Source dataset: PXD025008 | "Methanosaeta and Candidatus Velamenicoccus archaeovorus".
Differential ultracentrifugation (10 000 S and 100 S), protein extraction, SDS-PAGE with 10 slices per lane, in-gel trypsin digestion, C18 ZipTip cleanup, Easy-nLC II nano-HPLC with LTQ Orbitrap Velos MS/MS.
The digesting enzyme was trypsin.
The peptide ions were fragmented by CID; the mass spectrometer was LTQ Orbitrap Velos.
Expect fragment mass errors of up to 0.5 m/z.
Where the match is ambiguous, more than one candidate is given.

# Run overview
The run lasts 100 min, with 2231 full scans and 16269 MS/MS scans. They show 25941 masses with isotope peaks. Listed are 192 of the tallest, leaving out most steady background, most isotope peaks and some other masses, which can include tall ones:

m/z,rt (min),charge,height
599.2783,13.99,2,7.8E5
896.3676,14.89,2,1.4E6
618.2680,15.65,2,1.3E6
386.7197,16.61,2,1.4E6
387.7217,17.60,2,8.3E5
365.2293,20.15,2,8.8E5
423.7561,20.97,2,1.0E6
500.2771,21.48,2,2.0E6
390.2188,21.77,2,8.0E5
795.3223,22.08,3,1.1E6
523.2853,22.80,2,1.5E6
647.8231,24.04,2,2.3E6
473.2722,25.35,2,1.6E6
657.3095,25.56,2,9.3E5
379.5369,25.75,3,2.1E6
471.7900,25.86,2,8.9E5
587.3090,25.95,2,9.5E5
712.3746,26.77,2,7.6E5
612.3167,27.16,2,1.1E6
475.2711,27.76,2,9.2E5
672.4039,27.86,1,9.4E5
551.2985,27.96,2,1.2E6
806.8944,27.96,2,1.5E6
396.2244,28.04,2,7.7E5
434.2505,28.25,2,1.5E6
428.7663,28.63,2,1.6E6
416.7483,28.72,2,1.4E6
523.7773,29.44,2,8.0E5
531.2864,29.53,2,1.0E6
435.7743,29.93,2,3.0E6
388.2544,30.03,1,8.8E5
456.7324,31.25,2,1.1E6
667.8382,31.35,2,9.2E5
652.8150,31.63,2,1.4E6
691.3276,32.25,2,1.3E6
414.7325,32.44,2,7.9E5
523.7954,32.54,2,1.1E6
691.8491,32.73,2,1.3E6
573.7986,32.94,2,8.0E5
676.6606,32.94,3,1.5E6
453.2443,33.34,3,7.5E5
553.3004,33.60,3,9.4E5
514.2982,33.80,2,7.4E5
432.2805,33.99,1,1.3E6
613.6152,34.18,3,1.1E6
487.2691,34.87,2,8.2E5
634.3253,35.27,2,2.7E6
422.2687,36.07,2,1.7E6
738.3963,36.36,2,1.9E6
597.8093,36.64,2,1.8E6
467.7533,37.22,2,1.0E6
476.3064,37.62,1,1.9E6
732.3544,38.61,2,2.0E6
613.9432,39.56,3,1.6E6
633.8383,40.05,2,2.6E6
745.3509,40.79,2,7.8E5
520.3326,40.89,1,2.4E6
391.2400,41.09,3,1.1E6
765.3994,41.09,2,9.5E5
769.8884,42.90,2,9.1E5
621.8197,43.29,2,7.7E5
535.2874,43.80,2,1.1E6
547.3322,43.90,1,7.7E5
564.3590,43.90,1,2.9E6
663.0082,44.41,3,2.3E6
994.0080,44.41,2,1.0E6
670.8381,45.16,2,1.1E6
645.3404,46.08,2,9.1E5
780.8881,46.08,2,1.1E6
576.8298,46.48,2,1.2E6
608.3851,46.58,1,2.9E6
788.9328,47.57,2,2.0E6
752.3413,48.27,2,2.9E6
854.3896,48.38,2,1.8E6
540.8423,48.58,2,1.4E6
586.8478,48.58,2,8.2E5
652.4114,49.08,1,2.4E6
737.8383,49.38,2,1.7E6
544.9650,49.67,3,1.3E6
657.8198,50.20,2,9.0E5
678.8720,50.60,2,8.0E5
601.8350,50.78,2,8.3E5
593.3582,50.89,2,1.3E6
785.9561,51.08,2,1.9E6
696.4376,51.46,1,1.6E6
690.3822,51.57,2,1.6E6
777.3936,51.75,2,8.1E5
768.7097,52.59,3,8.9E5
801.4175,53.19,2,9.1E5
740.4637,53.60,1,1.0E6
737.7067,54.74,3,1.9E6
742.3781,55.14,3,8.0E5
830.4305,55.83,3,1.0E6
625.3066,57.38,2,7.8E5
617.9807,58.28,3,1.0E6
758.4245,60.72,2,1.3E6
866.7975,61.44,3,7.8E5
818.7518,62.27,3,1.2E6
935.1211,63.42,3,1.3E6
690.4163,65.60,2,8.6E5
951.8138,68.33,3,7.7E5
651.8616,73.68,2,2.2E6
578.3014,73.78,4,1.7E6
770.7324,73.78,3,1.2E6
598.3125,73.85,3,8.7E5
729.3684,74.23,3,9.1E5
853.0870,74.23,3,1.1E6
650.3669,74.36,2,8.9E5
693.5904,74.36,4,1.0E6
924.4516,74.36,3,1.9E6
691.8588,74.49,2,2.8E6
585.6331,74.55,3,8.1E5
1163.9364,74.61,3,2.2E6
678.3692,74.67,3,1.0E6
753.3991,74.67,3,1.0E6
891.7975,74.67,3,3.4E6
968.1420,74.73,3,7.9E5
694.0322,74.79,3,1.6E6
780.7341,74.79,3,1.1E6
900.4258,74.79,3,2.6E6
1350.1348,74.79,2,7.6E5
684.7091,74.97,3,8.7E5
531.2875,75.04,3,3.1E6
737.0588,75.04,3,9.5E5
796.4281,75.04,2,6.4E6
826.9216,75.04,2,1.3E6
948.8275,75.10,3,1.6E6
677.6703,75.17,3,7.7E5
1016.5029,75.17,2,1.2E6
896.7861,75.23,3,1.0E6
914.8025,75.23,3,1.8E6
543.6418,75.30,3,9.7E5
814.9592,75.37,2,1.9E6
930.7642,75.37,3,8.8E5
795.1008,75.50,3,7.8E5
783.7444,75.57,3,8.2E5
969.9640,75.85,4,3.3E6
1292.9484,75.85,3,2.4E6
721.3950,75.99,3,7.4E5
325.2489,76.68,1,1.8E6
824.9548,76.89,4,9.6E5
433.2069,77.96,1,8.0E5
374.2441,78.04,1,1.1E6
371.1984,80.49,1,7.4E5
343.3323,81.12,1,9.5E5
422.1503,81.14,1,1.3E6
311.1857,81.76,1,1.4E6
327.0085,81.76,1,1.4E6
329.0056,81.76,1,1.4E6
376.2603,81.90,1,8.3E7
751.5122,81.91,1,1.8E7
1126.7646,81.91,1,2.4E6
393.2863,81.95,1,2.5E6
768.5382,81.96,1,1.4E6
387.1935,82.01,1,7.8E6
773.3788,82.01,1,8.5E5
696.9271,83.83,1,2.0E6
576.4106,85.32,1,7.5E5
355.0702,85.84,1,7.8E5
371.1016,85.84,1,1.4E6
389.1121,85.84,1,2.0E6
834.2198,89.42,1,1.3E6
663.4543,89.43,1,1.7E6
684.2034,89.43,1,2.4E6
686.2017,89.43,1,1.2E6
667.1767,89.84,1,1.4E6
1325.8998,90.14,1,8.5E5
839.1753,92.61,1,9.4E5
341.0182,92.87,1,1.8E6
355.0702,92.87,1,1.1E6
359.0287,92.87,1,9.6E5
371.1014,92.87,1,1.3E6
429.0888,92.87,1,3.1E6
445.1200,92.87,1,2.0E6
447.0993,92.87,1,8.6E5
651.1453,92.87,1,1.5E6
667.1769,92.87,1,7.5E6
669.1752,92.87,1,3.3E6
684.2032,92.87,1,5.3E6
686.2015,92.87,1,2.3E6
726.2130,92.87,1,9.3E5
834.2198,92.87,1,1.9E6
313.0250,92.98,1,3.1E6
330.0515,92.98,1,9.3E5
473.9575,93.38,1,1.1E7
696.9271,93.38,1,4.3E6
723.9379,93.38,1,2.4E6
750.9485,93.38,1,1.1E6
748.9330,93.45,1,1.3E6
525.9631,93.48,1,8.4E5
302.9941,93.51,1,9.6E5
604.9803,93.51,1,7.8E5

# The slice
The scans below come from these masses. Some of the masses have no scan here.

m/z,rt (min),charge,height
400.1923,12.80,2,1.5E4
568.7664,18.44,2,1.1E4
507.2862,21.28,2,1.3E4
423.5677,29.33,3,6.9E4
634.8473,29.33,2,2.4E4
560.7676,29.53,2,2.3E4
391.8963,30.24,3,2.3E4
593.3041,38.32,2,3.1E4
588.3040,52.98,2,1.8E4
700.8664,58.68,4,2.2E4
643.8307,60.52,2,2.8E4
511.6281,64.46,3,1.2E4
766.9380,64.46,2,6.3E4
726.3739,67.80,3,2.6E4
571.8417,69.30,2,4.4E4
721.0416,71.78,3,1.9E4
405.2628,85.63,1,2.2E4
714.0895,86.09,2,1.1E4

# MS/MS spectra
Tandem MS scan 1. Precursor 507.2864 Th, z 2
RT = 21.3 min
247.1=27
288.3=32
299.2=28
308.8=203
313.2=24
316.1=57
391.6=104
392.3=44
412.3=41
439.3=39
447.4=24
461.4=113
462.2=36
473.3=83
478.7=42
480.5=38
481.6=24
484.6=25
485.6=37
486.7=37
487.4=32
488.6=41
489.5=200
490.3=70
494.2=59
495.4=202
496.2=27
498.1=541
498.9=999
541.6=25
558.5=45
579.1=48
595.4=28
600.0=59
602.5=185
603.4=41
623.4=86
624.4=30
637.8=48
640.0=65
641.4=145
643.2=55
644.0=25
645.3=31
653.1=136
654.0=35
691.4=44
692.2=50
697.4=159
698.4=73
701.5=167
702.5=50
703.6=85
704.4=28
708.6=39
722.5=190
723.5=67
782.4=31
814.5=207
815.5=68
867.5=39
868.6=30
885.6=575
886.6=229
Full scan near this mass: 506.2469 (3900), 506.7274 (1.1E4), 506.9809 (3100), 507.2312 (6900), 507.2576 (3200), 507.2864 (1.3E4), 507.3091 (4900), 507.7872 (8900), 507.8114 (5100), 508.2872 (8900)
Identified fragments:
439.3 → y3 +YEK
623.4 → y5 +AL
722.5 → y6 +V
885.6 → y7 +Y
498.1 → p-H2O(2+)
624.4 → y5 13C
723.5 → y6 13C
886.6 → y7 13C
Potential peptides:
1. KYVALYEK: possible, 60%

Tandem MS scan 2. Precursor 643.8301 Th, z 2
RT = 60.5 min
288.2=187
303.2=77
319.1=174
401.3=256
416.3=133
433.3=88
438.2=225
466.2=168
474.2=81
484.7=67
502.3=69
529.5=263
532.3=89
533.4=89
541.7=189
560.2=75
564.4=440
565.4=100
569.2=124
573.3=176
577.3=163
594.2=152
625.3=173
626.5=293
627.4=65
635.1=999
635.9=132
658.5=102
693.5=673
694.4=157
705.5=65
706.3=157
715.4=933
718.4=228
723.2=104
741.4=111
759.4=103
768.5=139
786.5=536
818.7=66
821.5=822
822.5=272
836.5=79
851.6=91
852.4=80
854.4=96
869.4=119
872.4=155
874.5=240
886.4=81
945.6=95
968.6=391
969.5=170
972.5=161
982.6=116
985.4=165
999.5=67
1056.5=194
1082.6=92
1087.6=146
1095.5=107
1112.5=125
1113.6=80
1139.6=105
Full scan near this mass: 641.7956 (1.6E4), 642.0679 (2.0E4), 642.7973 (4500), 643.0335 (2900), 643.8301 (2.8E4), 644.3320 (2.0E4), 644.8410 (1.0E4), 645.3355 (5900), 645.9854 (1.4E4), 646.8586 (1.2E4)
Identified fragments:
288.2 → y2 +LR
401.3 → y3 +L
564.4 → y4 +Y
693.5 → y5 +E
821.5 → y6 +Q
968.6 → y7 +F
484.7 → y7(2+)
1082.6 → y8 +N
1139.6 → y9 +G
319.1 → b3 +FGN
466.2 → b4 +F
594.2 → b5 +Q
723.2 → b6 +E
886.4 → b7 +Y
999.5 → b8 +L
1112.5 → b9 +L
577.3 → b5-NH3
705.5 → b6-H2O
706.3 → b6-NH3
869.4 → b7-NH3
1095.5 → b9-NH3
438.2 → a4
635.1 → p-H2O(2+)
565.4 → y4 13C
694.4 → y5 13C
822.5 → y6 13C
969.5 → y7 13C
1113.6 → b9 13C
Potential peptides:
1. FGNFQEYLLR: confident, 99%

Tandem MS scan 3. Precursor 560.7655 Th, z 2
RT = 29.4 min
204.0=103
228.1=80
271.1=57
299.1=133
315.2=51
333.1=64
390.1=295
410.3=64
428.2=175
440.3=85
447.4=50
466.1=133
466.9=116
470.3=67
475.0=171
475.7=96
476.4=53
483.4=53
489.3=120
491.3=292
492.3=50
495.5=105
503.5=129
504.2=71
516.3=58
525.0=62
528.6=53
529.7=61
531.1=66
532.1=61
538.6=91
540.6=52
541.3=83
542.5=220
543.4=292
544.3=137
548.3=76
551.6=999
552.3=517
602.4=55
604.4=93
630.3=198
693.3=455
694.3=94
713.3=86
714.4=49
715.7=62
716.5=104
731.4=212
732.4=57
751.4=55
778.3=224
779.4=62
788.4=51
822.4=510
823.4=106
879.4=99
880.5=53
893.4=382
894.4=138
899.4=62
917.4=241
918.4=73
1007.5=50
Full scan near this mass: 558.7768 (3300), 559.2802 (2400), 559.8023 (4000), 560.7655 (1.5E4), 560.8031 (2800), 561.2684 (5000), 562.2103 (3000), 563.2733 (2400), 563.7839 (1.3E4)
Identified fragments:
204.0 → y2 +GK
333.1 → y3 +E
390.1 → y4 +G
491.3 → y5 +T
693.3 → y7 +MA
822.4 → y8 +E
893.4 → y9 +A
447.4 → y9(2+)
228.1 → b3 +GGI
299.1 → b4 +A
428.2 → b5 +E
630.3 → b7 +MA
731.4 → b8 +T
788.4 → b9 +G
917.4 → b10 +E
315.2 → y3-H2O
410.3 → b5-H2O
713.3 → b8-H2O
899.4 → b10-H2O
271.1 → a4
602.4 → a7
551.6 → p-H2O(2+)
492.3 → y5 13C
694.3 → y7 13C
714.4 → b8-H2O 13C
732.4 → b8 13C
823.4 → y8 13C
894.4 → y9 13C
918.4 → b10 13C
Potential peptides:
1. GGIAEMATGEGK: probable, 90%

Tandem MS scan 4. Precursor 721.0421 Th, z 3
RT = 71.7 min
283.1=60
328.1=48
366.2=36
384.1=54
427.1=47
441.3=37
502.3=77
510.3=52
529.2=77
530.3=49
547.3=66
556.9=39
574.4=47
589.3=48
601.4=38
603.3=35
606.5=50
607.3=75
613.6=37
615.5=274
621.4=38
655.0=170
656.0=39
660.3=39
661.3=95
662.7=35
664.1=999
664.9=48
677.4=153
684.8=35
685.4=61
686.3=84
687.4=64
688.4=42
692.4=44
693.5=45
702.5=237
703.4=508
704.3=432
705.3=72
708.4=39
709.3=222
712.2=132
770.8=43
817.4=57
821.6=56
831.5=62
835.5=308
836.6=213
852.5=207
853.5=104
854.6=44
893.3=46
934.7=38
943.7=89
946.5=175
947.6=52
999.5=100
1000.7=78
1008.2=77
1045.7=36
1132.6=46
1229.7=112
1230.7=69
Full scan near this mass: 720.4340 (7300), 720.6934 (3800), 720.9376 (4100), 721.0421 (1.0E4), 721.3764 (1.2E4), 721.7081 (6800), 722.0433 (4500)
Identified fragments:
502.3 → y4
601.4 → y5 +V
702.5 → y6 +T
831.5 → y7 +E
946.5 → y8 +D
1045.7 → y9 +V
1132.6 → y10 +S
1229.7 → y11 +P
615.5 → y11(2+)
664.1 → y12(2+) +P
770.8 → y14(2+) +VD
943.7 → y17(2+) +TIM
621.4 → b5
835.5 → b7 +VD
685.4 → y6-NH3
655.0 → y12-H2O(2+)
603.3 → b5-H2O
703.4 → b6-NH3
817.4 → b7-H2O
692.4 → a6
947.6 → y8 13C
1230.7 → y11 13C
Potential peptides:
1. FQTIMVDPPSVDETVEILK: confident, 99%

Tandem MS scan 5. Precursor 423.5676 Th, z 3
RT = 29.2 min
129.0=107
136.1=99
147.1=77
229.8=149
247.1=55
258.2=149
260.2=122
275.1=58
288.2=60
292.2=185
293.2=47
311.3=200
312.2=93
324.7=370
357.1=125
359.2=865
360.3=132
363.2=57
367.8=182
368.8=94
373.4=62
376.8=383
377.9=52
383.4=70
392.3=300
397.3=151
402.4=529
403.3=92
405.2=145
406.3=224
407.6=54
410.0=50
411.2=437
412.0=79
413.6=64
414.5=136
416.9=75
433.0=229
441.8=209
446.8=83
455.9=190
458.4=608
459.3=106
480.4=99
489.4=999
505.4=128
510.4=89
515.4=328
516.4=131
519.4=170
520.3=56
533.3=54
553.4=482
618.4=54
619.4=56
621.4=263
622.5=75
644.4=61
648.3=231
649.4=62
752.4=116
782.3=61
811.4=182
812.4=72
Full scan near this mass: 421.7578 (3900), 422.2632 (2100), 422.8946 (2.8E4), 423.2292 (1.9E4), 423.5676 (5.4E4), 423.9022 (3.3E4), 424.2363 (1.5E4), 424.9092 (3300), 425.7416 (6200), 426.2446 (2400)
Identified fragments:
147.1 → y1 +K
260.2 → y2 +I
359.2 → y3 +V
458.4 → y4 +V
621.4 → y5 +Y
311.3 → y5(2+)
489.4 → y9(2+)
553.4 → y10(2+) +K
292.2 → b2 +YK
533.3 → b5 +PSG
648.3 → b6 +D
324.7 → b6(2+)
811.4 → b7 +Y
406.3 → b7(2+)
455.9 → b8(2+) +V
505.4 → b9(2+) +V
275.1 → b2-NH3
258.2 → b5-H2O(2+)
446.8 → b8-H2O(2+)
229.8 → y4(2+) or b4-H2O(2+)
397.3 → y7(2+) or b7-H2O(2+)
136.1 → Imm-Y
360.3 → y3 13C
622.5 → y5 13C
649.4 → b6 13C
812.4 → b7 13C
Potential peptides:
1. YKPSGDYVVIK: confident, 99%

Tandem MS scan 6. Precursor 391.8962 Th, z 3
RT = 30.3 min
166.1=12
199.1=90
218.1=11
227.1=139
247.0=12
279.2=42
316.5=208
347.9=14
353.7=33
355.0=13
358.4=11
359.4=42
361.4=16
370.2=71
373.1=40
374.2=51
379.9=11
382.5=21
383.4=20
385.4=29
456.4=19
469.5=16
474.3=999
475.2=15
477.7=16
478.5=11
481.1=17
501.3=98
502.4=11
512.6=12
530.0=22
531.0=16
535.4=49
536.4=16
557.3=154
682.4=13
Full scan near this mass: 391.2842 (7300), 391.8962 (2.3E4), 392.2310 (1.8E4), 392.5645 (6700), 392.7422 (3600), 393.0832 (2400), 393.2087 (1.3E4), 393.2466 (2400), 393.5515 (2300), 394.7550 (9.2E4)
Identified fragments: nothing assigned
Potential peptides: no peptide assigned

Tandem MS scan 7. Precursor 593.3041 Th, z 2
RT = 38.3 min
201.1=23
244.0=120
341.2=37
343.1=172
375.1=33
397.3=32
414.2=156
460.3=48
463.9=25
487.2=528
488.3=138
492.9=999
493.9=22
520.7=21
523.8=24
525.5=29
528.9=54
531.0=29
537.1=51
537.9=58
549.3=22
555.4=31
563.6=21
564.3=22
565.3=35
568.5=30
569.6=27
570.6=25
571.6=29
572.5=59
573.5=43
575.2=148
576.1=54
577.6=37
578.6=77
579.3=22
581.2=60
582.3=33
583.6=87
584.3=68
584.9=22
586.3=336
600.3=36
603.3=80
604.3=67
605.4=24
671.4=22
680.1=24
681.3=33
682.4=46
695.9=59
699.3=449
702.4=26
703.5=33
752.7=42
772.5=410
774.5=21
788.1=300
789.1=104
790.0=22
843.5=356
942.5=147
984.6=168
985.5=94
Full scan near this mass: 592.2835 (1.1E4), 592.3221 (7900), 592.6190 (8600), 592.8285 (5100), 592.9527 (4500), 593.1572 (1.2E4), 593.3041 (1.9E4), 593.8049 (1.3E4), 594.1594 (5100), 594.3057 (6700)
Identified fragments:
487.2 → y5
586.3 → y6 +V
772.5 → y7 +W
843.5 → y8 +A
942.5 → y9 +V
244.0 → b2 +DQ
343.1 → b3 +V
414.2 → b4 +A
600.3 → b5 +W
699.3 → b6 +V
397.3 → b4-NH3
681.3 → b6-H2O
488.3 → y5 13C
Potential peptides:
1. DQVAWVPASGR: confident, 99%

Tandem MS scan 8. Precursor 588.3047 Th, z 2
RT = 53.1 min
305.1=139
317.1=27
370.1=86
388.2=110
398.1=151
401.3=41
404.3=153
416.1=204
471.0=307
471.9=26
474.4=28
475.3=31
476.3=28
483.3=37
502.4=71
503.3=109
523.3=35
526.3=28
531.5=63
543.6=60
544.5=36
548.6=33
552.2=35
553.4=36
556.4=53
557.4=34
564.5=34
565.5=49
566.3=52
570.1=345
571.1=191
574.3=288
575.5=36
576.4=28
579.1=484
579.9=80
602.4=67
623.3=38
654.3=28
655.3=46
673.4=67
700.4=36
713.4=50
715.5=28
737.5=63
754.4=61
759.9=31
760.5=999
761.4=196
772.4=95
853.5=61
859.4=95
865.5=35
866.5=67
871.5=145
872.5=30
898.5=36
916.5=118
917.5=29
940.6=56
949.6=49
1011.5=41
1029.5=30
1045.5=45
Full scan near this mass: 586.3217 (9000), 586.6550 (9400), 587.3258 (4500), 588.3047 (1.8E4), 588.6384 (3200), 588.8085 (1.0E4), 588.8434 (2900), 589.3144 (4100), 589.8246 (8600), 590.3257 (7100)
Identified fragments:
305.1 → y3 +SAK
404.3 → y4 +V
503.3 → y5 +V
574.3 → y6 +A
760.5 → y7 +W
859.4 → y8 +V
916.5 → y9 +G
317.1 → b4
416.1 → b5 +V
602.4 → b6 +W
673.4 → b7 +A
772.4 → b8 +V
871.5 → b9 +V
1029.5 → b11 +SA
556.4 → y6-H2O
898.5 → y9-H2O
398.1 → b5-H2O
655.3 → b7-H2O
754.4 → b8-H2O
853.5 → b9-H2O
940.6 → b10-H2O
1011.5 → b11-H2O
388.2 → a5
579.1 → p-H2O(2+)
575.5 → y6 13C
761.4 → y7 13C
872.5 → b9 13C
917.5 → y9 13C
Potential peptides:
1. N[Deamidated]GSGVWAVVSAK: confident, 99%

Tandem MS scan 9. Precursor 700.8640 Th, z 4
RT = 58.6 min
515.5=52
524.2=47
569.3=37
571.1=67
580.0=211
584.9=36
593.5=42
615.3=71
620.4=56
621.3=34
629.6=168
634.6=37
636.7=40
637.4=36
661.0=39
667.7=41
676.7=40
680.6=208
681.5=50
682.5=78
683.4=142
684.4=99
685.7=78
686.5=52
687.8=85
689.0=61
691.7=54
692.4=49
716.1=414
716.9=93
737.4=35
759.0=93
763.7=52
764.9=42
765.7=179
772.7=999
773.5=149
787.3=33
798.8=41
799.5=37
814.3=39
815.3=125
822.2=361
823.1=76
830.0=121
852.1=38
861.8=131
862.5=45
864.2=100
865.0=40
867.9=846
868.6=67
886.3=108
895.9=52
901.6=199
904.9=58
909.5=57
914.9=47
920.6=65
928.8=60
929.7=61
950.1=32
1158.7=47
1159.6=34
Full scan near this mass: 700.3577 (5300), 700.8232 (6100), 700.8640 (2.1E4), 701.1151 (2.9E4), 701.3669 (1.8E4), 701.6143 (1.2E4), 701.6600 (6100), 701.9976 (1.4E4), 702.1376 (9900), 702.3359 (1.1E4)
Identified fragments:
680.6 → y12(2+)
716.1 → y13(2+) +A
772.7 → y14(2+) +I
822.2 → y15(2+) +V
830.0 → y23(3+)
867.9 → y24(3+) +I
799.5 → b7
1158.7 → b11
580.0 → b11(2+)
629.6 → b12(2+) +V
886.3 → y16(2+) or b8
1159.6 → b11 13C
Potential peptides:
1. VTIEKLDSSGQVIASSYRDFTAVGEK: confident, 99%

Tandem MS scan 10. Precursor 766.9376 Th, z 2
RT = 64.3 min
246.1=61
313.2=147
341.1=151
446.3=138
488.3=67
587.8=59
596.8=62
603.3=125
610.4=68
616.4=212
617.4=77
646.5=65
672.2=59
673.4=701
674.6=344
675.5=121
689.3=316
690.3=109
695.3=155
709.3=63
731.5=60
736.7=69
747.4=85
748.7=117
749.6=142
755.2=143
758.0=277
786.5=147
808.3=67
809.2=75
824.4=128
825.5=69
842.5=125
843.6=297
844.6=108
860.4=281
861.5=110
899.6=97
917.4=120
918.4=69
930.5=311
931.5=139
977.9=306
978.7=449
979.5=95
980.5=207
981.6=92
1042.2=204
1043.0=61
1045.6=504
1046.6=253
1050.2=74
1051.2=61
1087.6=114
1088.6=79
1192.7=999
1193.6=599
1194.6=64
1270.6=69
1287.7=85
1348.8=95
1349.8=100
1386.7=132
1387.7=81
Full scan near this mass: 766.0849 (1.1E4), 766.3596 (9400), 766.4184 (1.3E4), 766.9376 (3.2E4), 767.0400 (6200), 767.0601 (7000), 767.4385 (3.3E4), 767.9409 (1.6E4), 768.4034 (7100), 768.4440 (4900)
Identified fragments:
246.1 → y2 +VK
446.3 → y4 +TV
616.4 → y6 +GL
673.4 → y7 +G
786.5 → y8 +I
843.6 → y9 +G
930.5 → y10 +S
1045.6 → y11 +D
1192.7 → y12 +F
596.8 → y12(2+)
646.5 → y13(2+) +V
1348.8 → y14 +G
731.5 → y15(2+) +I
341.1 → b4
488.3 → b5 +F
603.3 → b6 +D
690.3 → b7 +S
747.4 → b8 +G
860.4 → b9 +I
917.4 → b10 +G
1087.6 → b12 +GL
1287.7 → b14 +TV
1386.7 → b15 +V
587.8 → y12-H2O(2+)
842.5 → b9-H2O
1270.6 → b14-NH3
313.2 → a4
758.0 → p-H2O(2+)
617.4 → y6 13C
674.6 → y7 13C
844.6 → y9 13C
861.5 → b9 13C
918.4 → b10 13C
931.5 → y10 13C
1046.6 → y11 13C
1088.6 → b12 13C
1193.6 → y12 13C
1349.8 → y14 13C
1387.7 → b15 13C
Potential peptides:
1. AIGVFDSGIGGLTVVK: confident, 99%

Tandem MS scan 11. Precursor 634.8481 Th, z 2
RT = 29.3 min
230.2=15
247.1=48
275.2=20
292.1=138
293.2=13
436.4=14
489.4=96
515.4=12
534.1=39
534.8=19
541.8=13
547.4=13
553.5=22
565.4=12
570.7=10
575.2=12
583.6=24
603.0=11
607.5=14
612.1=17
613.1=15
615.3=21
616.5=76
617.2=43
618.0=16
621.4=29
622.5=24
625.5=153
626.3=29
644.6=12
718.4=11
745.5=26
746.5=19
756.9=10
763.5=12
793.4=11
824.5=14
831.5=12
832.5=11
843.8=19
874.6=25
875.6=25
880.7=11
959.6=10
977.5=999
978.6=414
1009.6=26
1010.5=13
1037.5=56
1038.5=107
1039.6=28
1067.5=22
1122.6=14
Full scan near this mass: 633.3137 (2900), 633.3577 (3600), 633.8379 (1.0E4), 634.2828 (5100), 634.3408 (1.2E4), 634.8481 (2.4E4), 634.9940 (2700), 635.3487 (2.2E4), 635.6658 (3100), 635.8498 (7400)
The same neutral mass as scan 5, at another charge and at about the same time. Recurring here: that scan's b2, y5 and y9(2+).
Identified fragments:
621.4 → y5
977.5 → y9
489.4 → y9(2+)
292.1 → b2 +YK
1009.6 → b9
275.2 → b2-NH3
625.5 → p-H2O(2+)
978.6 → y9 13C
1010.5 → b9 13C
Potential peptides:
1. YKPSGDYVVIK: confident, 99%

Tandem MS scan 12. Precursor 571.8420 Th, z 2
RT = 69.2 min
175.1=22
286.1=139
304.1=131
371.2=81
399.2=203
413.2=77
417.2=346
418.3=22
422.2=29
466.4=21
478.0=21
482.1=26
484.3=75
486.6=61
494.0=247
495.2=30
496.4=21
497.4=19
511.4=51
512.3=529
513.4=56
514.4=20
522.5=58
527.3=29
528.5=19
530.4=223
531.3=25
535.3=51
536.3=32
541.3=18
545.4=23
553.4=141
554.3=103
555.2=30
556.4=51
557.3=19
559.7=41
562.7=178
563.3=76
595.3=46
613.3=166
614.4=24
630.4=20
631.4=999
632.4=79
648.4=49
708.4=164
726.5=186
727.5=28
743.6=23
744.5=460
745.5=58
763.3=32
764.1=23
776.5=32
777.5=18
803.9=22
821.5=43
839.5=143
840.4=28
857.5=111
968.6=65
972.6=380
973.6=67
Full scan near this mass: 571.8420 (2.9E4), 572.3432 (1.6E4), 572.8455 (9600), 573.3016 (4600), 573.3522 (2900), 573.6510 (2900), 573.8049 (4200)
Identified fragments:
175.1 → y1 +R
304.1 → y2 +E
417.2 → y3 +I
530.4 → y4 +L
631.4 → y5 +T
744.5 → y6 +I
857.5 → y7 +L
972.6 → y8 +D
286.1 → b3 +AVD
399.2 → b4 +L
512.3 → b5 +I
613.3 → b6 +T
726.5 → b7 +L
839.5 → b8 +I
968.6 → b9 +E
595.3 → b6-H2O
708.4 → b7-H2O
821.5 → b8-H2O
371.2 → a4
484.3 → a5
562.7 → p-H2O(2+)
418.3 → y3 13C
531.3 → y4 13C
632.4 → y5 13C
745.5 → y6 13C
973.6 → y8 13C
Potential peptides:
1. AVDLITLIER: confident, 99%

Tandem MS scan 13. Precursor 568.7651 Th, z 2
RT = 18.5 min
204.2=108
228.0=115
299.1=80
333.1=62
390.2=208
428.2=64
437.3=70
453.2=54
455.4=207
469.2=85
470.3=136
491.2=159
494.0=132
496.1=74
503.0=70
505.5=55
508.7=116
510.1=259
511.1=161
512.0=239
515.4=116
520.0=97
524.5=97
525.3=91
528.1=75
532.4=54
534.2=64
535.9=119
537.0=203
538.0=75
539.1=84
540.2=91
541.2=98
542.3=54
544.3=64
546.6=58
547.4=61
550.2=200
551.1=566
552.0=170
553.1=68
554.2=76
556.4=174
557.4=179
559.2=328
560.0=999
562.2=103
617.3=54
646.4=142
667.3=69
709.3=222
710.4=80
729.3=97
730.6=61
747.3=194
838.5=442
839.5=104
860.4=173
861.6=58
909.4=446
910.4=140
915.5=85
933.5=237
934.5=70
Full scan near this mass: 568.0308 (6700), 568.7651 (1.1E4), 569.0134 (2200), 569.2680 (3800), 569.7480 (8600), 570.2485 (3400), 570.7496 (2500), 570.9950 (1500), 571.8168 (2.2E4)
Against scan 3, the neutral mass is about 16.00 Da heavier. Recurring here: scan 3's b3, b4, b5, y2, y3, y4 and y5. Shifted by that mass: scan 3's b7 to 646.4, b8 to 747.3, b10 to 933.5, y7 to 709.3, y8 to 838.5.
Identified fragments:
204.2 → y2 +GK
333.1 → y3 +E
390.2 → y4 +G
491.2 → y5 +T
562.2 → y6 +A
709.3 → y7 +M[Oxidation]
838.5 → y8 +E
909.4 → y9 +A
455.4 → y9(2+)
512.0 → y10(2+) +I
540.2 → y11(2+) +G
228.0 → b3 +GGI
299.1 → b4 +A
428.2 → b5 +E
646.4 → b7 +M[Oxidation]A
747.3 → b8 +T
933.5 → b10 +GE
544.3 → y6-H2O
729.3 → b8-H2O
915.5 → b10-H2O
547.4 → a6
560.0 → p-H2O(2+)
710.4 → y7 13C
839.5 → y8 13C
910.4 → y9 13C
934.5 → b10 13C
Potential peptides:
1. GGIAEM[Oxidation]ATGEGK: confident, 99%

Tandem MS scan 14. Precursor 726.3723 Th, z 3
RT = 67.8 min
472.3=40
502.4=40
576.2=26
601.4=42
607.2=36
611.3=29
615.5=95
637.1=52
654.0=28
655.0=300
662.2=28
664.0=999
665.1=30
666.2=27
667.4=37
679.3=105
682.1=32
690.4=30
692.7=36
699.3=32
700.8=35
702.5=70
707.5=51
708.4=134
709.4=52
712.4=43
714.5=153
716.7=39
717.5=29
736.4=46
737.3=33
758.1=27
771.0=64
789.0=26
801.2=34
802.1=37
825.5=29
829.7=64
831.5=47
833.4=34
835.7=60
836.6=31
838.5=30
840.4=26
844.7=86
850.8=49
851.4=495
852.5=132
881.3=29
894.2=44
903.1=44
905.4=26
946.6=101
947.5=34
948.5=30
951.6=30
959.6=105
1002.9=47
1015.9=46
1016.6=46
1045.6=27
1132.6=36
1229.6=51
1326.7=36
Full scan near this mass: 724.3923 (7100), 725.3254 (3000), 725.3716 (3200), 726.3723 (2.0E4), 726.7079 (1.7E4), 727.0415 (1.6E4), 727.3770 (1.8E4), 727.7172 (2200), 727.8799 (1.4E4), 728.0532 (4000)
Against scan 4, the neutral mass is about 15.99 Da heavier. Recurring here: scan 4's y5, y6, y7, y8, y11, y11(2+), y12(2+) and y14(2+). Shifted by that mass, divided by the ion's charge: that scan's b7 to 851.4, y17(2+) to 951.6.
Identified fragments:
502.4 → y4
601.4 → y5 +V
702.5 → y6 +T
831.5 → y7 +E
946.6 → y8 +D
1229.6 → y11 +PSV
615.5 → y11(2+)
1326.7 → y12 +P
664.0 → y12(2+)
771.0 → y14(2+) +VD
844.7 → y15(2+) +M[Oxidation]
951.6 → y17(2+) +TI
736.4 → b6
851.4 → b7 +D
959.6 → b17(2+)
655.0 → y12-H2O(2+)
472.3 → b4-H2O
833.4 → b7-H2O
708.4 → a6
852.5 → b7 13C
947.5 → y8 13C
Potential peptides:
1. FQTIM[Oxidation]VDPPSVDETVEILK: confident, 99%

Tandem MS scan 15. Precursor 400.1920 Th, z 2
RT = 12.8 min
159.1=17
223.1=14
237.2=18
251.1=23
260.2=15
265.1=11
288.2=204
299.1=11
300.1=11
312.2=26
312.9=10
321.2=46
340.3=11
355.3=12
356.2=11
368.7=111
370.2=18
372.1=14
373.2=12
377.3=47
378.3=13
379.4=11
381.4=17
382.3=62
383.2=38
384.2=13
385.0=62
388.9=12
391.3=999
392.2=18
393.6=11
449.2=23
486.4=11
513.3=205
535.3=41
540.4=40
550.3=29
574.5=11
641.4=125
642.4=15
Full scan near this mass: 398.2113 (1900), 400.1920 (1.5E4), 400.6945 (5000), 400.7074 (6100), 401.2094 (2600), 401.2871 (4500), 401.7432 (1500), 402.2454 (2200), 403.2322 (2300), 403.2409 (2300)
Identified fragments:
377.3 → y3 +MAR
540.4 → y4 +Y
641.4 → y5 +T
321.2 → y5(2+)
312.2 → y5-H2O(2+)
391.3 → p-H2O(2+)
378.3 → y3 13C
642.4 → y5 13C
Potential peptides:
1. SATYMAR: possible, 45%

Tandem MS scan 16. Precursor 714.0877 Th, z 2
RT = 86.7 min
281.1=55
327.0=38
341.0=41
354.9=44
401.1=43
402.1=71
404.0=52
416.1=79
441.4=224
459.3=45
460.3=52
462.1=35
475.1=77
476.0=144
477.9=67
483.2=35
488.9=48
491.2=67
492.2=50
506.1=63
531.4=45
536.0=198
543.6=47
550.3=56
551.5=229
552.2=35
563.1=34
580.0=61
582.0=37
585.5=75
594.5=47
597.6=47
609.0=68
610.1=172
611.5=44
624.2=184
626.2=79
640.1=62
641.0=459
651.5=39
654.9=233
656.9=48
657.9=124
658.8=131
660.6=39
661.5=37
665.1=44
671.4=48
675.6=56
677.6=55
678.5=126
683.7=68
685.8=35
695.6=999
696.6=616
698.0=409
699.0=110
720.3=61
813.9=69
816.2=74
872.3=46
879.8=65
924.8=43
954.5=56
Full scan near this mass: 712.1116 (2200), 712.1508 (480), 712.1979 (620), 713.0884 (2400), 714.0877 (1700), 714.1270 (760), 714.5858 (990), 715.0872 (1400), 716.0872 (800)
Identified fragments: nothing assigned
Potential peptides: no reliable match

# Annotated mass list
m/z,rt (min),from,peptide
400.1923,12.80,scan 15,SATYMAR (only a guess)
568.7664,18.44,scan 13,GGIAEM[Oxidation]ATGEGK
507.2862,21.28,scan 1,KYVALYEK (uncertain)
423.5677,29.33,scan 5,YKPSGDYVVIK
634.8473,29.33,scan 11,YKPSGDYVVIK
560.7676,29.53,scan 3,GGIAEMATGEGK
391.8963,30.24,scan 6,not assigned
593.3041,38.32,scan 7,DQVAWVPASGR
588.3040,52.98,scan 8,N[Deamidated]GSGVWAVVSAK
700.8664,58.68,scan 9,VTIEKLDSSGQVIASSYRDFTAVGEK
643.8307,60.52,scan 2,FGNFQEYLLR
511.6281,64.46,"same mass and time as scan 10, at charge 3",AIGVFDSGIGGLTVVK
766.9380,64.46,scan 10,AIGVFDSGIGGLTVVK
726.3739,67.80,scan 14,FQTIM[Oxidation]VDPPSVDETVEILK
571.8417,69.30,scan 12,AVDLITLIER
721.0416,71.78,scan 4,FQTIMVDPPSVDETVEILK
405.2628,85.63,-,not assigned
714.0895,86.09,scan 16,not assigned